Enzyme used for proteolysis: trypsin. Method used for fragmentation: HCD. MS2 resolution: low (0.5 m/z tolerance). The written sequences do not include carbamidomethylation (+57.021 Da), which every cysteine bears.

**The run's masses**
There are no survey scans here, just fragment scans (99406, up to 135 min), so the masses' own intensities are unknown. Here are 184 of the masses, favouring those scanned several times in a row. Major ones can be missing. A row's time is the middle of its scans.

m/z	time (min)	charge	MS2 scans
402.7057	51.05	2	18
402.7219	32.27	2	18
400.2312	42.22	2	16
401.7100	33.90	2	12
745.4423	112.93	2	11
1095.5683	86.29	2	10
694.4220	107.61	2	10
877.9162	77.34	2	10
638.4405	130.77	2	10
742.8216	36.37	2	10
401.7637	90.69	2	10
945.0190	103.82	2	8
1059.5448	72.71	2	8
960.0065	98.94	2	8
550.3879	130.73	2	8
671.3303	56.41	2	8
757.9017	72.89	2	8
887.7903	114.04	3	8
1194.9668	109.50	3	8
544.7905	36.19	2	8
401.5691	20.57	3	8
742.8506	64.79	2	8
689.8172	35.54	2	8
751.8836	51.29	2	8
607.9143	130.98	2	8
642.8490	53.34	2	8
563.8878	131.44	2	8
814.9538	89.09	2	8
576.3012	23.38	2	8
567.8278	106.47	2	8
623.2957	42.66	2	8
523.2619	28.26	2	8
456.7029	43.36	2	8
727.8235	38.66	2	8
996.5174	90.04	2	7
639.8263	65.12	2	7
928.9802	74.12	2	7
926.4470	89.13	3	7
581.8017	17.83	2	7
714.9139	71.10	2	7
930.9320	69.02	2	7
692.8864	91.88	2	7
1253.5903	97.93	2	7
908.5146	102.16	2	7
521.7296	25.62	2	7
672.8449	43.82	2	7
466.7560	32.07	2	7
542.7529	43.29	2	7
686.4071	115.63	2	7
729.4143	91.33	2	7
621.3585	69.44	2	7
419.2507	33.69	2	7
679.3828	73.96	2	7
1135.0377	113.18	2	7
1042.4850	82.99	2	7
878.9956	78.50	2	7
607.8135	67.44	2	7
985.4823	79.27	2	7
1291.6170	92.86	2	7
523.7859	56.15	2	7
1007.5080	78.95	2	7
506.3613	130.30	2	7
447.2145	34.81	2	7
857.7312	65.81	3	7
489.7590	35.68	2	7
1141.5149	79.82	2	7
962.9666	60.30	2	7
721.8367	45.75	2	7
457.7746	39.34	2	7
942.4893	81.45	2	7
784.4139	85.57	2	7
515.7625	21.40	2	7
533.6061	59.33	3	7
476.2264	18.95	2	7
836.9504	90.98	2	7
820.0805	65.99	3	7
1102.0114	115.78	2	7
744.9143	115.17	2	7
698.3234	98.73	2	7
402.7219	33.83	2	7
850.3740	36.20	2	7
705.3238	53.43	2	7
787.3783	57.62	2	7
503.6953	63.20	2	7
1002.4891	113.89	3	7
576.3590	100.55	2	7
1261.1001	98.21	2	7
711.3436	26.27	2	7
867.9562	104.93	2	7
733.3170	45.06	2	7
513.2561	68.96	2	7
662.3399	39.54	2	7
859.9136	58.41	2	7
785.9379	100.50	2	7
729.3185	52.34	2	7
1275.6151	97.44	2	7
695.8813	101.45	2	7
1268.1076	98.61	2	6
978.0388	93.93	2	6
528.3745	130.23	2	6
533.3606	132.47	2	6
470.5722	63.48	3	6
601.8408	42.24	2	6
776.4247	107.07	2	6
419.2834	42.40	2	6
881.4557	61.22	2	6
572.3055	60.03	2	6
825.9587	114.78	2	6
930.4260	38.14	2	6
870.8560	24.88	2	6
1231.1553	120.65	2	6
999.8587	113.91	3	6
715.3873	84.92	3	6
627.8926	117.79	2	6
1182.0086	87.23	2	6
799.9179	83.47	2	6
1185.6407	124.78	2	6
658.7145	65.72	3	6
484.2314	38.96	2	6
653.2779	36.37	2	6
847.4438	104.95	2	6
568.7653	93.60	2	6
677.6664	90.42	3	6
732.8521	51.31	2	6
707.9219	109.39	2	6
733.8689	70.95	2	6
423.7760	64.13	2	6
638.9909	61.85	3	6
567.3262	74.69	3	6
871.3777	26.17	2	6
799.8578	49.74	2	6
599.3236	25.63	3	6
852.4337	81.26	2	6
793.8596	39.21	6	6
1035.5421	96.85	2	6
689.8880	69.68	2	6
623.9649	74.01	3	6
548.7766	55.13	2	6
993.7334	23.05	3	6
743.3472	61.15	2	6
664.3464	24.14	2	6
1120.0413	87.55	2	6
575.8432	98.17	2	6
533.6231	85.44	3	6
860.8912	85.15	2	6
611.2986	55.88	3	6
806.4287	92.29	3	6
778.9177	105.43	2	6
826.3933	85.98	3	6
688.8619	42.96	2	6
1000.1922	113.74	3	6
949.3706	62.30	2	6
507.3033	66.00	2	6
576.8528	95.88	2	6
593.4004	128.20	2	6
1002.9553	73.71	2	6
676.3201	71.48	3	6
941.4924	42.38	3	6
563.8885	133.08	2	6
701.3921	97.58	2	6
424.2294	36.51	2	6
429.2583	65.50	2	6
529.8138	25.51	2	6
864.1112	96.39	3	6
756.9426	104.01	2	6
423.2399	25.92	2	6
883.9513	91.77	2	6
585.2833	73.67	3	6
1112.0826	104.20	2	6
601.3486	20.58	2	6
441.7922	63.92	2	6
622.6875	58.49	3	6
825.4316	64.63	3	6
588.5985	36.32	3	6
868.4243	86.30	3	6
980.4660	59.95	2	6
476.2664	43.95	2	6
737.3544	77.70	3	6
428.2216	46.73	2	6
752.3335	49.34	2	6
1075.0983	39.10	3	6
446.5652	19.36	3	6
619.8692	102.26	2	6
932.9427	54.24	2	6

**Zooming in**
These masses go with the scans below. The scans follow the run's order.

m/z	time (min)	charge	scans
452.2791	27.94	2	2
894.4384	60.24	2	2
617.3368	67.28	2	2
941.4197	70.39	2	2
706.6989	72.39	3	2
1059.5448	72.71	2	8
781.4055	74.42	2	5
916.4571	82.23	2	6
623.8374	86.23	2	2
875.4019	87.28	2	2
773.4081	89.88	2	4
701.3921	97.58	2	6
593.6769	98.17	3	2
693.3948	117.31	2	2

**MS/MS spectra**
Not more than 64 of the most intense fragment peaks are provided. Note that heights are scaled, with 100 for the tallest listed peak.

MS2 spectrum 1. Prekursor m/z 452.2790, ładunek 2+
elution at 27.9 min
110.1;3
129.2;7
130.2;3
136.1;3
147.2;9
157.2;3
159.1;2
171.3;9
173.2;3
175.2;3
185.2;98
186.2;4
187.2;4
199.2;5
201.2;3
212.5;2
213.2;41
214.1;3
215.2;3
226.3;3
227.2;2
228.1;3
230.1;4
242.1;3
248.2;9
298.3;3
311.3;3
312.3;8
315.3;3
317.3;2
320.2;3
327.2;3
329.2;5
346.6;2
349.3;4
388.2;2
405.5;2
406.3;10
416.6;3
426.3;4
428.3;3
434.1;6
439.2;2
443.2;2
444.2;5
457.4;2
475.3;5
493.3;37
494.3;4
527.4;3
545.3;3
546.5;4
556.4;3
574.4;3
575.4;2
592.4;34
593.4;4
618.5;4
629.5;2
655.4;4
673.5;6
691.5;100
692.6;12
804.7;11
Peaks accounted for: 691.5 (y7); 185.2 (a2); 213.2 (b2); 493.3 (y5); 592.4 (y6); 692.6 (y7 M+1); 804.7 (y8); 406.3 (y4); 248.2 (y2); 147.2 (y1); 312.3 (b3); 129.2 (y1-H2O); 673.5 (y7-H2O); 475.3 (y5-H2O); 593.4 (y6 M+1); 349.3 (y3); 494.3 (y5 M+1); 574.4 (y6-H2O); 527.4 (a6)
Sequence: VIVVSGTTK
Certainty: high, 99%

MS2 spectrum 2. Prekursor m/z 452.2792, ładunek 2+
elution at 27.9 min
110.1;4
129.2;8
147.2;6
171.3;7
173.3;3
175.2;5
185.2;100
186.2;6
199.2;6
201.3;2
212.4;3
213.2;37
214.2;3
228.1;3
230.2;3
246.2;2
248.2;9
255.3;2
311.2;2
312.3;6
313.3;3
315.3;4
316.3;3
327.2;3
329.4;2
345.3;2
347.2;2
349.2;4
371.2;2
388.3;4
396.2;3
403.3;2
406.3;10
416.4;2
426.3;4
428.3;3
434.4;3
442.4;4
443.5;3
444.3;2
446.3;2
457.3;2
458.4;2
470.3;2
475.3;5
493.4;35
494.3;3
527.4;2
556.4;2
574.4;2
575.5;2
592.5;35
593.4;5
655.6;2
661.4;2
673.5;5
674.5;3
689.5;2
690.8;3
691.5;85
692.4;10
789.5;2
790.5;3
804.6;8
Same precursor as scan 1 and at about the same time. Shared peaks include that scan's y1, y2, y3, y4, y5, y6, y7 and y8.
Peaks accounted for: 185.2 (a2); 691.5 (y7); 213.2 (b2); 592.5 (y6); 493.4 (y5); 692.4 (y7 M+1); 406.3 (y4); 248.2 (y2); 804.6 (y8); 129.2 (y1-H2O); 147.2 (y1); 312.3 (b3); 475.3 (y5-H2O); 673.5 (y7-H2O); 593.4 (y6 M+1); 349.2 (y3); 388.3 (y4-H2O); 230.2 (y2-H2O); 494.3 (y5 M+1); 574.4 (y6-H2O)
Sequence: VIVVSGTTK
Certainty: high, 99%

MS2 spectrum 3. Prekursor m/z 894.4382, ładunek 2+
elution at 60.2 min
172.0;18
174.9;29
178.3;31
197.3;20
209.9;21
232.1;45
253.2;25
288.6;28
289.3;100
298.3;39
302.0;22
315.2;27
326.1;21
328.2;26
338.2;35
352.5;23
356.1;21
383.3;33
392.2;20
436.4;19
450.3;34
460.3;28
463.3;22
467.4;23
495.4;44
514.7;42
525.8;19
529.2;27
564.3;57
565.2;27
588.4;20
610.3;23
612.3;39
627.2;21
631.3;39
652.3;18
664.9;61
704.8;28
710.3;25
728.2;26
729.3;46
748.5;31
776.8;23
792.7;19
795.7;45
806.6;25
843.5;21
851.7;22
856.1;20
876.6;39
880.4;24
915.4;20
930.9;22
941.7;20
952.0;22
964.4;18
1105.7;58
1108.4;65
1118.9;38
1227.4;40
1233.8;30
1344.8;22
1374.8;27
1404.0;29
Peaks accounted for: 289.3 (y2); 1105.7 (y10); 729.3 (y7); 298.3 (b3); 1233.8 (y11); 843.5 (y8)
Sequence: ALLEQQFDNPSAGQNR
Certainty: medium, 80%

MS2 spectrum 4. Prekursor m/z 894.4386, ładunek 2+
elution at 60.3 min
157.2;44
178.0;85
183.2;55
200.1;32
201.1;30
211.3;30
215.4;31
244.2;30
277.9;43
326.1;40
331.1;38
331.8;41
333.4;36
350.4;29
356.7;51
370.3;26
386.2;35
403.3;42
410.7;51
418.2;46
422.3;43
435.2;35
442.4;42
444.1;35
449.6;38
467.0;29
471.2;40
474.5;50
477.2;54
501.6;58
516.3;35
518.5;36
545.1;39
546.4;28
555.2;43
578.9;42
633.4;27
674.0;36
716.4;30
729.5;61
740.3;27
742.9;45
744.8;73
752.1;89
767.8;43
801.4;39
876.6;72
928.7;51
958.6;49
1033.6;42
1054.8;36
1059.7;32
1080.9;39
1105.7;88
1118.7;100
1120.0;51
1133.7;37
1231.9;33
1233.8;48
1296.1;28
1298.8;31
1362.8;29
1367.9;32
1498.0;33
Peaks accounted for: 1105.7 (y10); 729.5 (y7); 474.5 (y4); 958.6 (y9); 1233.8 (y11); 157.2 (a2 or y1-H2O); 422.3 (y8 2+); 1059.7 (b9)
Sequence: ALLEQQFDNPSAGQNR
Certainty: medium, 75%

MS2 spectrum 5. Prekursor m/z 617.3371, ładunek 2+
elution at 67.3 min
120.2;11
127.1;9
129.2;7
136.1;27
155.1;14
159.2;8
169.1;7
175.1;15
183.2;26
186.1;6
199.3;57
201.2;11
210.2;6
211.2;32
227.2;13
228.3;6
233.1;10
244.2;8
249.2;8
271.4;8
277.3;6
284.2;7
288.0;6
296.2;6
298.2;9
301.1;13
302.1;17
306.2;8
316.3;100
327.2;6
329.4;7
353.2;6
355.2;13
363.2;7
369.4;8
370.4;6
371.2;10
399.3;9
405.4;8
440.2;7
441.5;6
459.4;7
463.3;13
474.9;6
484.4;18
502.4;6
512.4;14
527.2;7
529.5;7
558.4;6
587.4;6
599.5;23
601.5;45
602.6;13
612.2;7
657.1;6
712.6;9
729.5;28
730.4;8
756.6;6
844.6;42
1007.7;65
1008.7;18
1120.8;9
Peaks accounted for: 1007.7 (y8); 199.3 (a2); 601.5 (y5); 844.6 (y7); 729.5 (y6); 136.1 (Imm-Y); 1008.7 (y8 M+1); 175.1 (y1); 227.2 (b2); 602.6 (y5 M+1); 306.2 (y2); 405.4 (y3); 210.2 (b2-NH3)
Sequence: LLYDQPVVMR
Certainty: high, 99%

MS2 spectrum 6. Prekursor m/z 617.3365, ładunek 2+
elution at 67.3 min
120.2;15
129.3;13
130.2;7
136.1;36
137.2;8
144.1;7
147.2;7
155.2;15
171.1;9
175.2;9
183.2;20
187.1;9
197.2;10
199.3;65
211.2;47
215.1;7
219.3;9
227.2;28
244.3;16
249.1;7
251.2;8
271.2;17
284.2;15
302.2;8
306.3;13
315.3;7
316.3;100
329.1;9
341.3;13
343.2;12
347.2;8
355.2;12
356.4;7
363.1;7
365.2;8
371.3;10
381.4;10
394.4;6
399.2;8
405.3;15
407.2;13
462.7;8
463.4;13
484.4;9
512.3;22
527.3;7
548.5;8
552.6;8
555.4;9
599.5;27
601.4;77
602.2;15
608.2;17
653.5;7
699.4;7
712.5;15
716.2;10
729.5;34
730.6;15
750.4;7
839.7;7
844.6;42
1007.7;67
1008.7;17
The same precursor as scan 5 and at about the same time. The peaks in common include scan 5's b2, y1, y2, y3, y5, y6, y7 and y8.
Peaks accounted for: 601.4 (y5); 1007.7 (y8); 199.3 (a2); 844.6 (y7); 136.1 (Imm-Y); 729.5 (y6); 227.2 (b2); 608.2 (precursor-H2O 2+); 1008.7 (y8 M+1); 405.3 (y3); 712.5 (b6-H2O or y6-NH3); 730.6 (y6 M+1); 306.3 (y2); 175.2 (y1); 365.2 (y6 2+)
Sequence: LLYDQPVVMR
Certainty: high, 99%

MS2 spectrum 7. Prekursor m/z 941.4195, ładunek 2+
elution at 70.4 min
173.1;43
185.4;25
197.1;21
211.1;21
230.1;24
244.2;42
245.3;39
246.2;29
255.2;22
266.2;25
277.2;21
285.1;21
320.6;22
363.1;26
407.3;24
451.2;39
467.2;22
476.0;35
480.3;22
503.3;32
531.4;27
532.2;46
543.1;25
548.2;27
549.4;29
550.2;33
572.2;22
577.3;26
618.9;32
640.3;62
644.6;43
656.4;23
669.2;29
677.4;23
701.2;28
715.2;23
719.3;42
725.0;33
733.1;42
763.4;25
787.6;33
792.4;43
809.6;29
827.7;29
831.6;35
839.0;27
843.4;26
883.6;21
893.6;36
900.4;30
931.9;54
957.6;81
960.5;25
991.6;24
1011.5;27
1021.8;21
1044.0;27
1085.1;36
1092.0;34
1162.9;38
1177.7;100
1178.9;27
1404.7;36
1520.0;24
Peaks accounted for: 1177.7 (y11); 957.6 (y9); 640.3 (y6); 1404.7 (y13); 787.6 (y7); 900.4 (y8); 549.4 (a6); 577.3 (b6); 363.1 (b4); 1520.0 (y14); 677.4 (a7); 883.6 (y8-NH3)
Sequence: AFGSDVQGYGIM[Oxidation]GYDSAK
Certainty: fairly high, 90%

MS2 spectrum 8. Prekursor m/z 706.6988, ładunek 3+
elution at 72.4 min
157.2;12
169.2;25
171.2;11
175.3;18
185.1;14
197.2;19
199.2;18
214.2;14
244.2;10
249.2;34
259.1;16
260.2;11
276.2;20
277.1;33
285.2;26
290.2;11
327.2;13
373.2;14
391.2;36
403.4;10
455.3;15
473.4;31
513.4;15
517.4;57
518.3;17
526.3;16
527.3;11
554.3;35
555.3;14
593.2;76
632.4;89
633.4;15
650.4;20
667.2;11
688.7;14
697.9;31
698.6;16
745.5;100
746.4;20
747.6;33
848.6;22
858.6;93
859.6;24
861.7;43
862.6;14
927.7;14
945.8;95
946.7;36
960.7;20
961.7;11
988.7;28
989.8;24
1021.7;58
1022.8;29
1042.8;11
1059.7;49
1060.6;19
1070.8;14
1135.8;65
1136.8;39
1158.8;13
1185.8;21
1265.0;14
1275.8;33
Peaks accounted for: 945.8 (y8); 517.4 (y4); 1059.7 (y9 or b10); 946.7 (y8 M+1); 747.6 (y6); 473.4 (y8 2+); 285.2 (b3); 848.6 (y7); 960.7 (b9); 276.2 (y2); 175.3 (y1); 518.3 (y4 M+1); 698.6 (b7); 513.4 (b5); 927.7 (y8-H2O); 1158.8 (y10); 157.2 (b2); 961.7 (b9 M+1)
Sequence: VGQIDGQYVVNPTTEQLTR
Certainty: high, 99%

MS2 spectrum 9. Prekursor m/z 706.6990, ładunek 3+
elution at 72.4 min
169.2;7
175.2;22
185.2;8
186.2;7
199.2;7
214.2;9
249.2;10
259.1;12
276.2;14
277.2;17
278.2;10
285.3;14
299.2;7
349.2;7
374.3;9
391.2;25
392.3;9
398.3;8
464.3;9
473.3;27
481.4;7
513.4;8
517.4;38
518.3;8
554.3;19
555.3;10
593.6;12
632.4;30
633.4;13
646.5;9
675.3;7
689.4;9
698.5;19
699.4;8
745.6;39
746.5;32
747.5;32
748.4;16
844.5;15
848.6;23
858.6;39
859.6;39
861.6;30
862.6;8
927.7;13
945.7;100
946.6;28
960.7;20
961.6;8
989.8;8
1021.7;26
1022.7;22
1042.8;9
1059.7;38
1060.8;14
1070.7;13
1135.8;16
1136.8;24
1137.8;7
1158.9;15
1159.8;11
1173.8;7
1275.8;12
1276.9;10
Same precursor as scan 8 and at about the same time. Recurring here: that scan's b7, b9, y1, y4, y6, y7, y8 and y10.
Peaks accounted for: 945.7 (y8); 517.4 (y4); 1059.7 (y9 or b10); 747.5 (y6); 861.6 (b8); 946.6 (y8 M+1); 848.6 (y7); 175.2 (y1); 960.7 (b9); 698.5 (b7); 748.4 (y6 M+1); 1158.9 (y10); 844.5 (b8-NH3); 285.3 (b3); 927.7 (y8-H2O); 1159.8 (y10 M+1); 646.5 (y5); 513.4 (b5); 961.6 (b9 M+1); 518.3 (y4 M+1); 699.4 (b7 M+1); 862.6 (b8 M+1); 398.3 (b4); 1173.8 (b11)
Sequence: VGQIDGQYVVNPTTEQLTR
Certainty: high, 99%

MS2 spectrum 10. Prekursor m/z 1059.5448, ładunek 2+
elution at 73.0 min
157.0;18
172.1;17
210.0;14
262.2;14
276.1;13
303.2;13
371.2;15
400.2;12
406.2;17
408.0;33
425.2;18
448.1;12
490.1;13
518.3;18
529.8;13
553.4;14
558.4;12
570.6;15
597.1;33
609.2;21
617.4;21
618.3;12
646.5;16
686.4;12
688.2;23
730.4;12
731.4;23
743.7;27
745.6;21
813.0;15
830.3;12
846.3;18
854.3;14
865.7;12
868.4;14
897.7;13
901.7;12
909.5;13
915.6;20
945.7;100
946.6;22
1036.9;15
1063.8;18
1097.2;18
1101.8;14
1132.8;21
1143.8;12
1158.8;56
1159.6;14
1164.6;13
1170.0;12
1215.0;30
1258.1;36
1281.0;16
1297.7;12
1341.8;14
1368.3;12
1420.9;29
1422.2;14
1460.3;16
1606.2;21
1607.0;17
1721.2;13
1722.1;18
The same neutral mass as scan 9, in a different charge state. The peaks in common include that scan's y5, y8 and y10.
Peaks accounted for: 945.7 (y8); 1158.8 (y10); 1258.1 (y11); 1420.9 (y12); 946.6 (y8 M+1); 1606.2 (y14); 1607.0 (y14 M+1); 646.5 (y5); 570.6 (b6); 553.4 (b6-NH3); 1159.6 (y10 M+1); 1721.2 (y15); 276.1 (y2)
Sequence: VGQIDGQYVVNPTTEQLTR
Certainty: high, 99%

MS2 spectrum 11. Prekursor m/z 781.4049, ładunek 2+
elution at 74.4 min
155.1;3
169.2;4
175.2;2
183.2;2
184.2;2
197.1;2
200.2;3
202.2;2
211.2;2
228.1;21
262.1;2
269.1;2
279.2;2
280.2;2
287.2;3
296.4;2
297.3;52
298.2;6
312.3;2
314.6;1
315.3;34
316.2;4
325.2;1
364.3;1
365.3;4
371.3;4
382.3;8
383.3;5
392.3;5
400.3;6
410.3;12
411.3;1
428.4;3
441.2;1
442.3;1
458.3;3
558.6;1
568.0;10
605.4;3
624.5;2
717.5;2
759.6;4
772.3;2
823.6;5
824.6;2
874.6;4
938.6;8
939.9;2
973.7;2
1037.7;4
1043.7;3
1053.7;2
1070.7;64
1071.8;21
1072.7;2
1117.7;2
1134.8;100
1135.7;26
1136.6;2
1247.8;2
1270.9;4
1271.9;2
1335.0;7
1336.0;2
Peaks accounted for: 1134.8 (y10); 297.3 (b3-H2O); 315.3 (b3); 1135.7 (y10 M+1); 228.1 (b2); 410.3 (b4-H2O); 568.0 (y10 2+); 938.6 (y8); 1335.0 (y12); 400.3 (a4); 823.6 (y7); 1037.7 (y9); 371.3 (y3); 1270.9 (b12-H2O); 428.4 (b4); 605.4 (y5); 287.2 (a3); 458.3 (y4); 200.2 (a2); 211.2 (b2-NH3); 175.2 (y1); 824.6 (y7 M+1); 1336.0 (y12 M+1); 1271.9 (b12-H2O M+1)
Sequence: INSIPVDAM[Oxidation]FSPVR
Certainty: high, 99%

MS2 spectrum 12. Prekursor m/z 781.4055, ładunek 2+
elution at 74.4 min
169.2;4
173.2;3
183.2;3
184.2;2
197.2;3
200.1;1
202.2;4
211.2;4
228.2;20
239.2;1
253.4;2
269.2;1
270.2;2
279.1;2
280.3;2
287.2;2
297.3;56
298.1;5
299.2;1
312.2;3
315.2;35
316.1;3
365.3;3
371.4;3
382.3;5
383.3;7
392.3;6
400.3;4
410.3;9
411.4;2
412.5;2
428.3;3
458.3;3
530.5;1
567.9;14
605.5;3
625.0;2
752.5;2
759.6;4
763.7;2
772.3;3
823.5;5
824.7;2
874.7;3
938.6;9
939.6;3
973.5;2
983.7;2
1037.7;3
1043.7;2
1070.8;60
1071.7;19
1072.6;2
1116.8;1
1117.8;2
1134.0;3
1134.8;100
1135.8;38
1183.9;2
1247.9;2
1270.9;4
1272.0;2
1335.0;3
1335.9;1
Same precursor as scan 11 and at about the same time. The peaks in common include scan 11's y4, y5, y7, y8, y9, y10, y10 2+ and y12.
Peaks accounted for: 1134.8 (y10); 297.3 (b3-H2O); 1135.8 (y10 M+1); 315.2 (b3); 228.2 (b2); 567.9 (y10 2+); 410.3 (b4-H2O); 938.6 (y8); 823.5 (y7); 211.2 (b2-NH3); 1270.9 (b12-H2O); 400.3 (a4); 1037.7 (y9); 605.5 (y5); 1335.0 (y12); 371.4 (y3); 458.3 (y4); 428.3 (b4); 752.5 (y6); 1247.9 (y11); 824.7 (y7 M+1); 1272.0 (b12-H2O M+1); 1335.9 (y12 M+1)
Sequence: INSIPVDAM[Oxidation]FSPVR
Certainty: high, 99%

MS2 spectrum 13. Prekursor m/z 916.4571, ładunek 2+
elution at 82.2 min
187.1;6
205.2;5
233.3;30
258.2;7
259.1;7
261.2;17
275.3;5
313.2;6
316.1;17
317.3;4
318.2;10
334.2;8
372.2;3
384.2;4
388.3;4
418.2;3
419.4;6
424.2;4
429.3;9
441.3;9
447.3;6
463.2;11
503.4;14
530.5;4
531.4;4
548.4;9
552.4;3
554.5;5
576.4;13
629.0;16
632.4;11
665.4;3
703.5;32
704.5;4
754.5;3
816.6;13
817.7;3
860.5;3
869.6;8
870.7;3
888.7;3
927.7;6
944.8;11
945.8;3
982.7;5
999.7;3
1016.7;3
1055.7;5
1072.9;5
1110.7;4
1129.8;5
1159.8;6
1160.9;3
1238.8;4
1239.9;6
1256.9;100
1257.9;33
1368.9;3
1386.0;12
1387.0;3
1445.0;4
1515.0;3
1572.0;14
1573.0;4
Peaks accounted for: 1256.9 (y11); 1257.9 (y11 M+1); 703.5 (y6); 233.3 (a2); 261.2 (b2); 629.0 (y11 2+); 1572.0 (y14); 503.4 (y4); 816.6 (y7); 576.4 (b5); 1386.0 (y12); 944.8 (y8); 632.4 (y5); 318.2 (b3); 429.3 (b4-H2O); 548.4 (a5); 258.2 (y2-NH3); 447.3 (b4); 419.4 (a4); 927.7 (y8-NH3); 1239.9 (y11-NH3); 1159.8 (y10); 1055.7 (y9-NH3); 1072.9 (y9); 275.3 (y2); 1129.8 (b10); 388.3 (y3); 1238.8 (y11-H2O); 704.5 (y6 M+1); 1573.0 (y14 M+1); 1445.0 (b13); 1387.0 (y12 M+1); 1016.7 (b9); 888.7 (b8); 945.8 (y8 M+1); 999.7 (b9-NH3); 817.7 (y7 M+1); 1160.9 (y10 M+1); 1515.0 (y13)
Sequence: LFGEEPSQQIAEDLQK
Certainty: high, 99%

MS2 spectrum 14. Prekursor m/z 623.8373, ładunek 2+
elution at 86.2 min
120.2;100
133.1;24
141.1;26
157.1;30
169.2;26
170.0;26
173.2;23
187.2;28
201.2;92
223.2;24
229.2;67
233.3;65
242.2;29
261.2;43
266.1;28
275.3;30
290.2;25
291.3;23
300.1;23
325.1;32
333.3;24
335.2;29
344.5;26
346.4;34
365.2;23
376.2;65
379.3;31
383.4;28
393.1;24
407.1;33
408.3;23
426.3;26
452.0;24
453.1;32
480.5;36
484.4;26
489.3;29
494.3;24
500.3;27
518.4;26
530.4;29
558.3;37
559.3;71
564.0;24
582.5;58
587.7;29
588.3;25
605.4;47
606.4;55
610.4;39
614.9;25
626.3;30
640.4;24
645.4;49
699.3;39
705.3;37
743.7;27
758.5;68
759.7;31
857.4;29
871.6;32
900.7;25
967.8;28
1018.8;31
Peaks accounted for: 120.2 (Imm-F); 201.2 (a2); 758.5 (y8); 229.2 (b2); 376.2 (b3); 645.4 (y7); 558.3 (y6); 346.4 (y4); 871.6 (y9); 1018.8 (y10); 275.3 (y3); 489.3 (b4); 614.9 (precursor-H2O 2+)
Sequence: DIFLLSPDAGAK
Certainty: fairly high, 90%

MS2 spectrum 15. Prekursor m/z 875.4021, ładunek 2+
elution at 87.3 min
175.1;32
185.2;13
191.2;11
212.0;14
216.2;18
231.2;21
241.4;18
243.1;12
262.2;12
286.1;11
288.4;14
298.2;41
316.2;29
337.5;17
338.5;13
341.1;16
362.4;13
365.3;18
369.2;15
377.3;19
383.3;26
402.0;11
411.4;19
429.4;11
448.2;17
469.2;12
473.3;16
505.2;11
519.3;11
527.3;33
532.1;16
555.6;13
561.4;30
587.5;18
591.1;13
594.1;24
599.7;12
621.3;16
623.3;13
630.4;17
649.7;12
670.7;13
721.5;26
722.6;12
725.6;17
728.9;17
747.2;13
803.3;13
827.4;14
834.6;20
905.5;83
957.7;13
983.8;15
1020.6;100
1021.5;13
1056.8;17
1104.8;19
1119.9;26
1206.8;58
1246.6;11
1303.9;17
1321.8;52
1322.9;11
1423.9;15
Peaks accounted for: 1020.6 (y9); 905.5 (y8); 1206.8 (y11); 1321.8 (y12); 298.2 (b3-H2O); 175.1 (y1); 561.4 (y5); 316.2 (b3); 721.5 (y6); 231.2 (a2); 834.6 (y7); 377.3 (y3); 288.4 (a3); 827.4 (b8-H2O); 1021.5 (y9 M+1); 722.6 (y6 M+1); 1322.9 (y12 M+1); 429.4 (b4)
Sequence: EEGIDSVDALCALSDR
Certainty: high, 99%

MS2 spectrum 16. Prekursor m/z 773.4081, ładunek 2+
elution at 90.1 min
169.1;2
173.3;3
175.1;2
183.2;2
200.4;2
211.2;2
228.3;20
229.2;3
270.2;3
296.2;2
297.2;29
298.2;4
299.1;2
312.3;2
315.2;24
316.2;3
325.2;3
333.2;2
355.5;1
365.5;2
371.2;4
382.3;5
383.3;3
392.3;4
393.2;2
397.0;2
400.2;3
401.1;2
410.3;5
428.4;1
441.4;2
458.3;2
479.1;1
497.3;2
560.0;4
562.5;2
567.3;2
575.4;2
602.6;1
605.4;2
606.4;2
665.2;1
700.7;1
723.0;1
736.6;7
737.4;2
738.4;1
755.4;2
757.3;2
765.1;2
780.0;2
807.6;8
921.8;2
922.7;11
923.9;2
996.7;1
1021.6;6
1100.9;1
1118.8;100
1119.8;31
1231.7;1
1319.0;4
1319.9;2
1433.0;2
Relative to scan 11, this peptide measures about 15.99 Da lighter. Shared peaks include that scan's b2, b3, y3 and y5. Moved by the same mass, divided by the ion's charge: that scan's y7 to 807.6, y8 to 922.7, y9 to 1021.6, y10 to 1118.8, y10 2+ to 560.0.
Peaks accounted for: 1118.8 (y10); 1119.8 (y10 M+1); 297.2 (b3-H2O); 315.2 (b3); 228.3 (b2); 922.7 (y8); 807.6 (y7); 736.6 (y6); 1021.6 (y9); 410.3 (b4-H2O); 1319.0 (y12); 371.2 (y3); 560.0 (y10 2+); 211.2 (b2-NH3); 200.4 (a2); 441.4 (y4-NH3); 605.4 (y5); 923.9 (y8 M+1); 737.4 (y6 M+1); 1319.9 (y12 M+1)
Sequence: INSIPVDAMFSPVR
Certainty: high, 99%

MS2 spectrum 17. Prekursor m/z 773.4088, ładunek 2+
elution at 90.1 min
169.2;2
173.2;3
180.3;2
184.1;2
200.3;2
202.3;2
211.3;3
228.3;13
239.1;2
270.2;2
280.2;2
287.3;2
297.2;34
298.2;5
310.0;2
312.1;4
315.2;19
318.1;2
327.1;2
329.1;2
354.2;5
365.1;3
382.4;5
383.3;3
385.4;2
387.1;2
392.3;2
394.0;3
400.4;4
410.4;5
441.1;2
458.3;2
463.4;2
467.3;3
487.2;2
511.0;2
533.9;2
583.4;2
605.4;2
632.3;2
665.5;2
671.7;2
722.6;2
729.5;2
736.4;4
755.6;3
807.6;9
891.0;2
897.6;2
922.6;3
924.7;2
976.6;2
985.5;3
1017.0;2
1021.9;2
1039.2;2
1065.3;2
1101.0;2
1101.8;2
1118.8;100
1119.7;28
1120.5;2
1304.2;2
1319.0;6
The same precursor as scan 16 and at about the same time. Shared peaks include that scan's b2, b3, y5, y6, y7, y8, y10 and y12.
Peaks accounted for: 1118.8 (y10); 297.2 (b3-H2O); 1119.7 (y10 M+1); 315.2 (b3); 228.3 (b2); 807.6 (y7); 1319.0 (y12); 354.2 (y3-NH3); 410.4 (b4-H2O); 736.4 (y6); 400.4 (a4); 211.3 (b2-NH3); 922.6 (y8); 200.3 (a2); 287.3 (a3); 605.4 (y5)
Sequence: INSIPVDAMFSPVR
Certainty: high, 99%

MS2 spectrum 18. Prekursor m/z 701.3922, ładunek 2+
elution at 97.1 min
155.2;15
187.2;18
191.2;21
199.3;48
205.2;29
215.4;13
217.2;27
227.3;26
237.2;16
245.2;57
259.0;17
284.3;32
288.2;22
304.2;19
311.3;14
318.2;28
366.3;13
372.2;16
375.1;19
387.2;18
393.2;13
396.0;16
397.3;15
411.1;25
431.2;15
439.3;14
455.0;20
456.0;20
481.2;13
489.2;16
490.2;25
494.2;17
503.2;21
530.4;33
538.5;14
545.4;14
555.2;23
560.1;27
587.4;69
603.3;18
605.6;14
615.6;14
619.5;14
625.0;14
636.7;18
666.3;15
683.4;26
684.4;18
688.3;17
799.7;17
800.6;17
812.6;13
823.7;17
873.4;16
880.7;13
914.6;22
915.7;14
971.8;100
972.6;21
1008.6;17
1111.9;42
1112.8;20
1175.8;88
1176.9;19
Peaks accounted for: 971.8 (y9); 1175.8 (y11); 587.4 (y5); 199.3 (a2); 530.4 (y4); 284.3 (b3); 560.1 (y10 2+); 227.3 (b2); 914.6 (y8); 972.6 (y9 M+1); 1176.9 (y11 M+1); 304.2 (y2); 603.3 (b6); 799.7 (y7); 431.2 (b4); 915.7 (y8 M+1)
Sequence: ILGM[Oxidation]GDVLGLIER
Certainty: high, 99%

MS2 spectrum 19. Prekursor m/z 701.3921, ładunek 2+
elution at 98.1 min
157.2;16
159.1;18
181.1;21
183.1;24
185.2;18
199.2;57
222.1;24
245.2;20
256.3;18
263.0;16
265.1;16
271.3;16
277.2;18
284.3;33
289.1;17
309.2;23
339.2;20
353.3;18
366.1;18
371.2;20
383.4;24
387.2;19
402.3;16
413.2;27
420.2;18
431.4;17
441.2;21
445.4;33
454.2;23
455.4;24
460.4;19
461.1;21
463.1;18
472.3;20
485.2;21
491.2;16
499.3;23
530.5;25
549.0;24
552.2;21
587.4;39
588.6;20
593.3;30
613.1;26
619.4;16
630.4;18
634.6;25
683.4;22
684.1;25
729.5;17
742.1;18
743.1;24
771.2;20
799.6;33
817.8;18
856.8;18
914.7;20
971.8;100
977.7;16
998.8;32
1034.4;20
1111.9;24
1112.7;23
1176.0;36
Same precursor as scan 18. The peaks in common include that scan's b3, b4, y4, y5, y7, y8, y9 and y11.
Peaks accounted for: 971.8 (y9); 199.2 (a2); 587.4 (y5); 1176.0 (y11); 284.3 (b3); 799.6 (y7); 413.2 (b4-H2O); 530.5 (y4); 588.6 (y5 M+1); 914.7 (y8); 460.4 (a5); 256.3 (a3); 431.4 (b4); 157.2 (y1-H2O)
Sequence: ILGM[Oxidation]GDVLGLIER
Certainty: high, 99%

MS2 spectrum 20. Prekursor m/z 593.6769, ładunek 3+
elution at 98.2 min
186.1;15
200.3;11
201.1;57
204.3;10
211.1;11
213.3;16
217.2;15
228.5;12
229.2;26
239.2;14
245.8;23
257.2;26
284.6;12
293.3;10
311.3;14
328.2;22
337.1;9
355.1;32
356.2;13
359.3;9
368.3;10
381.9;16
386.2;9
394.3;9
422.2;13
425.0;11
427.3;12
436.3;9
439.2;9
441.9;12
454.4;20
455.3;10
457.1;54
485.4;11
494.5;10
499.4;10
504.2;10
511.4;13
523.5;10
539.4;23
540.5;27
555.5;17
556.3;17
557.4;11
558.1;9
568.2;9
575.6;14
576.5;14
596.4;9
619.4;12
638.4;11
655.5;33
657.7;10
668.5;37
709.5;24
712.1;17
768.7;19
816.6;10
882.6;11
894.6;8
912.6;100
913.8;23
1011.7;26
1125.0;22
Peaks accounted for: 912.6 (y8); 201.1 (a2); 457.1 (y8 2+); 668.5 (y6); 655.5 (b7); 1011.7 (y9); 229.2 (b2); 913.8 (y8 M+1); 539.4 (b6-NH3); 454.4 (y4); 712.1 (y13 2+); 556.3 (b6 or b11 2+); 555.5 (y5); 638.4 (b7-NH3); 485.4 (b5); 204.3 (y2)
Sequence: VEAGQAVLVPFLTHLGK
Certainty: high, 99%

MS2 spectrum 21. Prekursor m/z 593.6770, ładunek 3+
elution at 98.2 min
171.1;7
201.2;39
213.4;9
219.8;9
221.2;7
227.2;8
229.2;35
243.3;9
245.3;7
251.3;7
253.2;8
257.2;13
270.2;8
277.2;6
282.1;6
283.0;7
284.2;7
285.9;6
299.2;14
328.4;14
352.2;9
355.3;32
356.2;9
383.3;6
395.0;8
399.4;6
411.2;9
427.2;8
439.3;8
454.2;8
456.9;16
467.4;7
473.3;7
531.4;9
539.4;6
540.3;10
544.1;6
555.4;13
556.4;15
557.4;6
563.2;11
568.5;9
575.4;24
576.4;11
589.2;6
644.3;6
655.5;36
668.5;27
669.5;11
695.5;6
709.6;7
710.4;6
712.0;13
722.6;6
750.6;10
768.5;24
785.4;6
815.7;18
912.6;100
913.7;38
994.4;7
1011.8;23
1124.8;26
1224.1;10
Same precursor as scan 20 and at about the same time. The peaks in common include scan 20's b2, b7, y5, y6, y8, y8 2+, y9 and y13 2+.
Peaks accounted for: 912.6 (y8); 201.2 (a2); 913.7 (y8 M+1); 655.5 (b7); 229.2 (b2); 668.5 (y6); 1124.8 (y10); 768.5 (b8); 1011.8 (y9); 815.7 (y7); 456.9 (y8 2+); 556.4 (b6); 328.4 (b7 2+); 712.0 (y13 2+); 555.4 (y5); 563.2 (y10 2+); 669.5 (y6 M+1); 243.3 (b5 2+); 467.4 (b5-H2O); 539.4 (b6-NH3); 557.4 (b6 M+1)
Sequence: VEAGQAVLVPFLTHLGK
Certainty: high, 99%

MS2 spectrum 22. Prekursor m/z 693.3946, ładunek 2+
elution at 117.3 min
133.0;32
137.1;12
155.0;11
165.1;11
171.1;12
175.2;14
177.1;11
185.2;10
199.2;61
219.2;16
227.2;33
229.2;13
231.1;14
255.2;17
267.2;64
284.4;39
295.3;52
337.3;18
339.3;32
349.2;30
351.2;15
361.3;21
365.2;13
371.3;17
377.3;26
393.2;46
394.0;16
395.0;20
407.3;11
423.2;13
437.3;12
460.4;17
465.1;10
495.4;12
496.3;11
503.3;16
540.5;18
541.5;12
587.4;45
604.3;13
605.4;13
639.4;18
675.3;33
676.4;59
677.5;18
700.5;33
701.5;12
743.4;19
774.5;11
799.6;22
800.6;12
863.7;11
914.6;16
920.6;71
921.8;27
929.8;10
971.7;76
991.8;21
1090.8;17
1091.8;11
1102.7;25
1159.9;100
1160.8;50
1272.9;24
Relative to scan 19, this peptide measures about 16.00 Da lighter. Shared peaks include scan 19's b3, y8 and y9. Moved by the same mass: that scan's y11 to 1159.9.
Peaks accounted for: 1159.9 (y11); 971.7 (y9); 199.2 (a2); 1160.8 (y11 M+1); 587.4 (y5 or b6); 284.4 (b3); 700.5 (y6); 227.2 (b2); 1102.7 (y10); 1272.9 (y12); 799.6 (b8 or y7); 914.6 (y8); 175.2 (y1); 701.5 (y6 M+1)
Sequence: ILGMGDVLGLIER
Certainty: high, 99%

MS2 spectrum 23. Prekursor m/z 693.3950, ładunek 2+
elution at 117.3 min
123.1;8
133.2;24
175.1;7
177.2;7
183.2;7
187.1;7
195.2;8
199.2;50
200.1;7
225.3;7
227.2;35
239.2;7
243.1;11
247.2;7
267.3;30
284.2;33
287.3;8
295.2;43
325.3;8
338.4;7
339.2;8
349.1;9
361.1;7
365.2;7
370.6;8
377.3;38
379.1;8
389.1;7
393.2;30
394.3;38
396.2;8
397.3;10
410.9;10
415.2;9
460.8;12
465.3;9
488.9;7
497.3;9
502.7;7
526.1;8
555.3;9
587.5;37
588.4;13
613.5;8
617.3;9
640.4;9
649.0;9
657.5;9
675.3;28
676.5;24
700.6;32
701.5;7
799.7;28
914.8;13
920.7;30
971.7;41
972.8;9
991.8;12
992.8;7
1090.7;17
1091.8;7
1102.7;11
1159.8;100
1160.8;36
Same precursor as scan 22 and at about the same time. Shared peaks include that scan's b2, b3, y1, y6, y8, y9, y10 and y11.
Peaks accounted for: 1159.8 (y11); 199.2 (a2); 971.7 (y9); 587.5 (y5 or b6); 1160.8 (y11 M+1); 227.2 (b2); 284.2 (b3); 700.6 (y6); 799.7 (y7 or b8); 914.8 (y8); 1102.7 (y10); 397.3 (b4-H2O); 972.8 (y9 M+1); 415.2 (b4); 287.3 (y2-NH3); 175.1 (y1); 701.5 (y6 M+1)
Sequence: ILGMGDVLGLIER
Certainty: high, 99%

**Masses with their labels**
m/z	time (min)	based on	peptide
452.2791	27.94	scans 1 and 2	VIVVSGTTK
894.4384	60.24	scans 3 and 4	ALLEQQFDNPSAGQNR (uncertain)
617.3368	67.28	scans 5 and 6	LLYDQPVVMR
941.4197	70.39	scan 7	AFGSDVQGYGIM[Oxidation]GYDSAK
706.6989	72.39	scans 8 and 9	VGQIDGQYVVNPTTEQLTR
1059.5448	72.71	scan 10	VGQIDGQYVVNPTTEQLTR
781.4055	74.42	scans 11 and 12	INSIPVDAM[Oxidation]FSPVR
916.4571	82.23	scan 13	LFGEEPSQQIAEDLQK
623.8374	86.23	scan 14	DIFLLSPDAGAK
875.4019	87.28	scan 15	EEGIDSVDALCALSDR
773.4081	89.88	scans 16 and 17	INSIPVDAMFSPVR
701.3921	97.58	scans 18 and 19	ILGM[Oxidation]GDVLGLIER
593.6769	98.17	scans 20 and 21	VEAGQAVLVPFLTHLGK
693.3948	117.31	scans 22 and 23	ILGMGDVLGLIER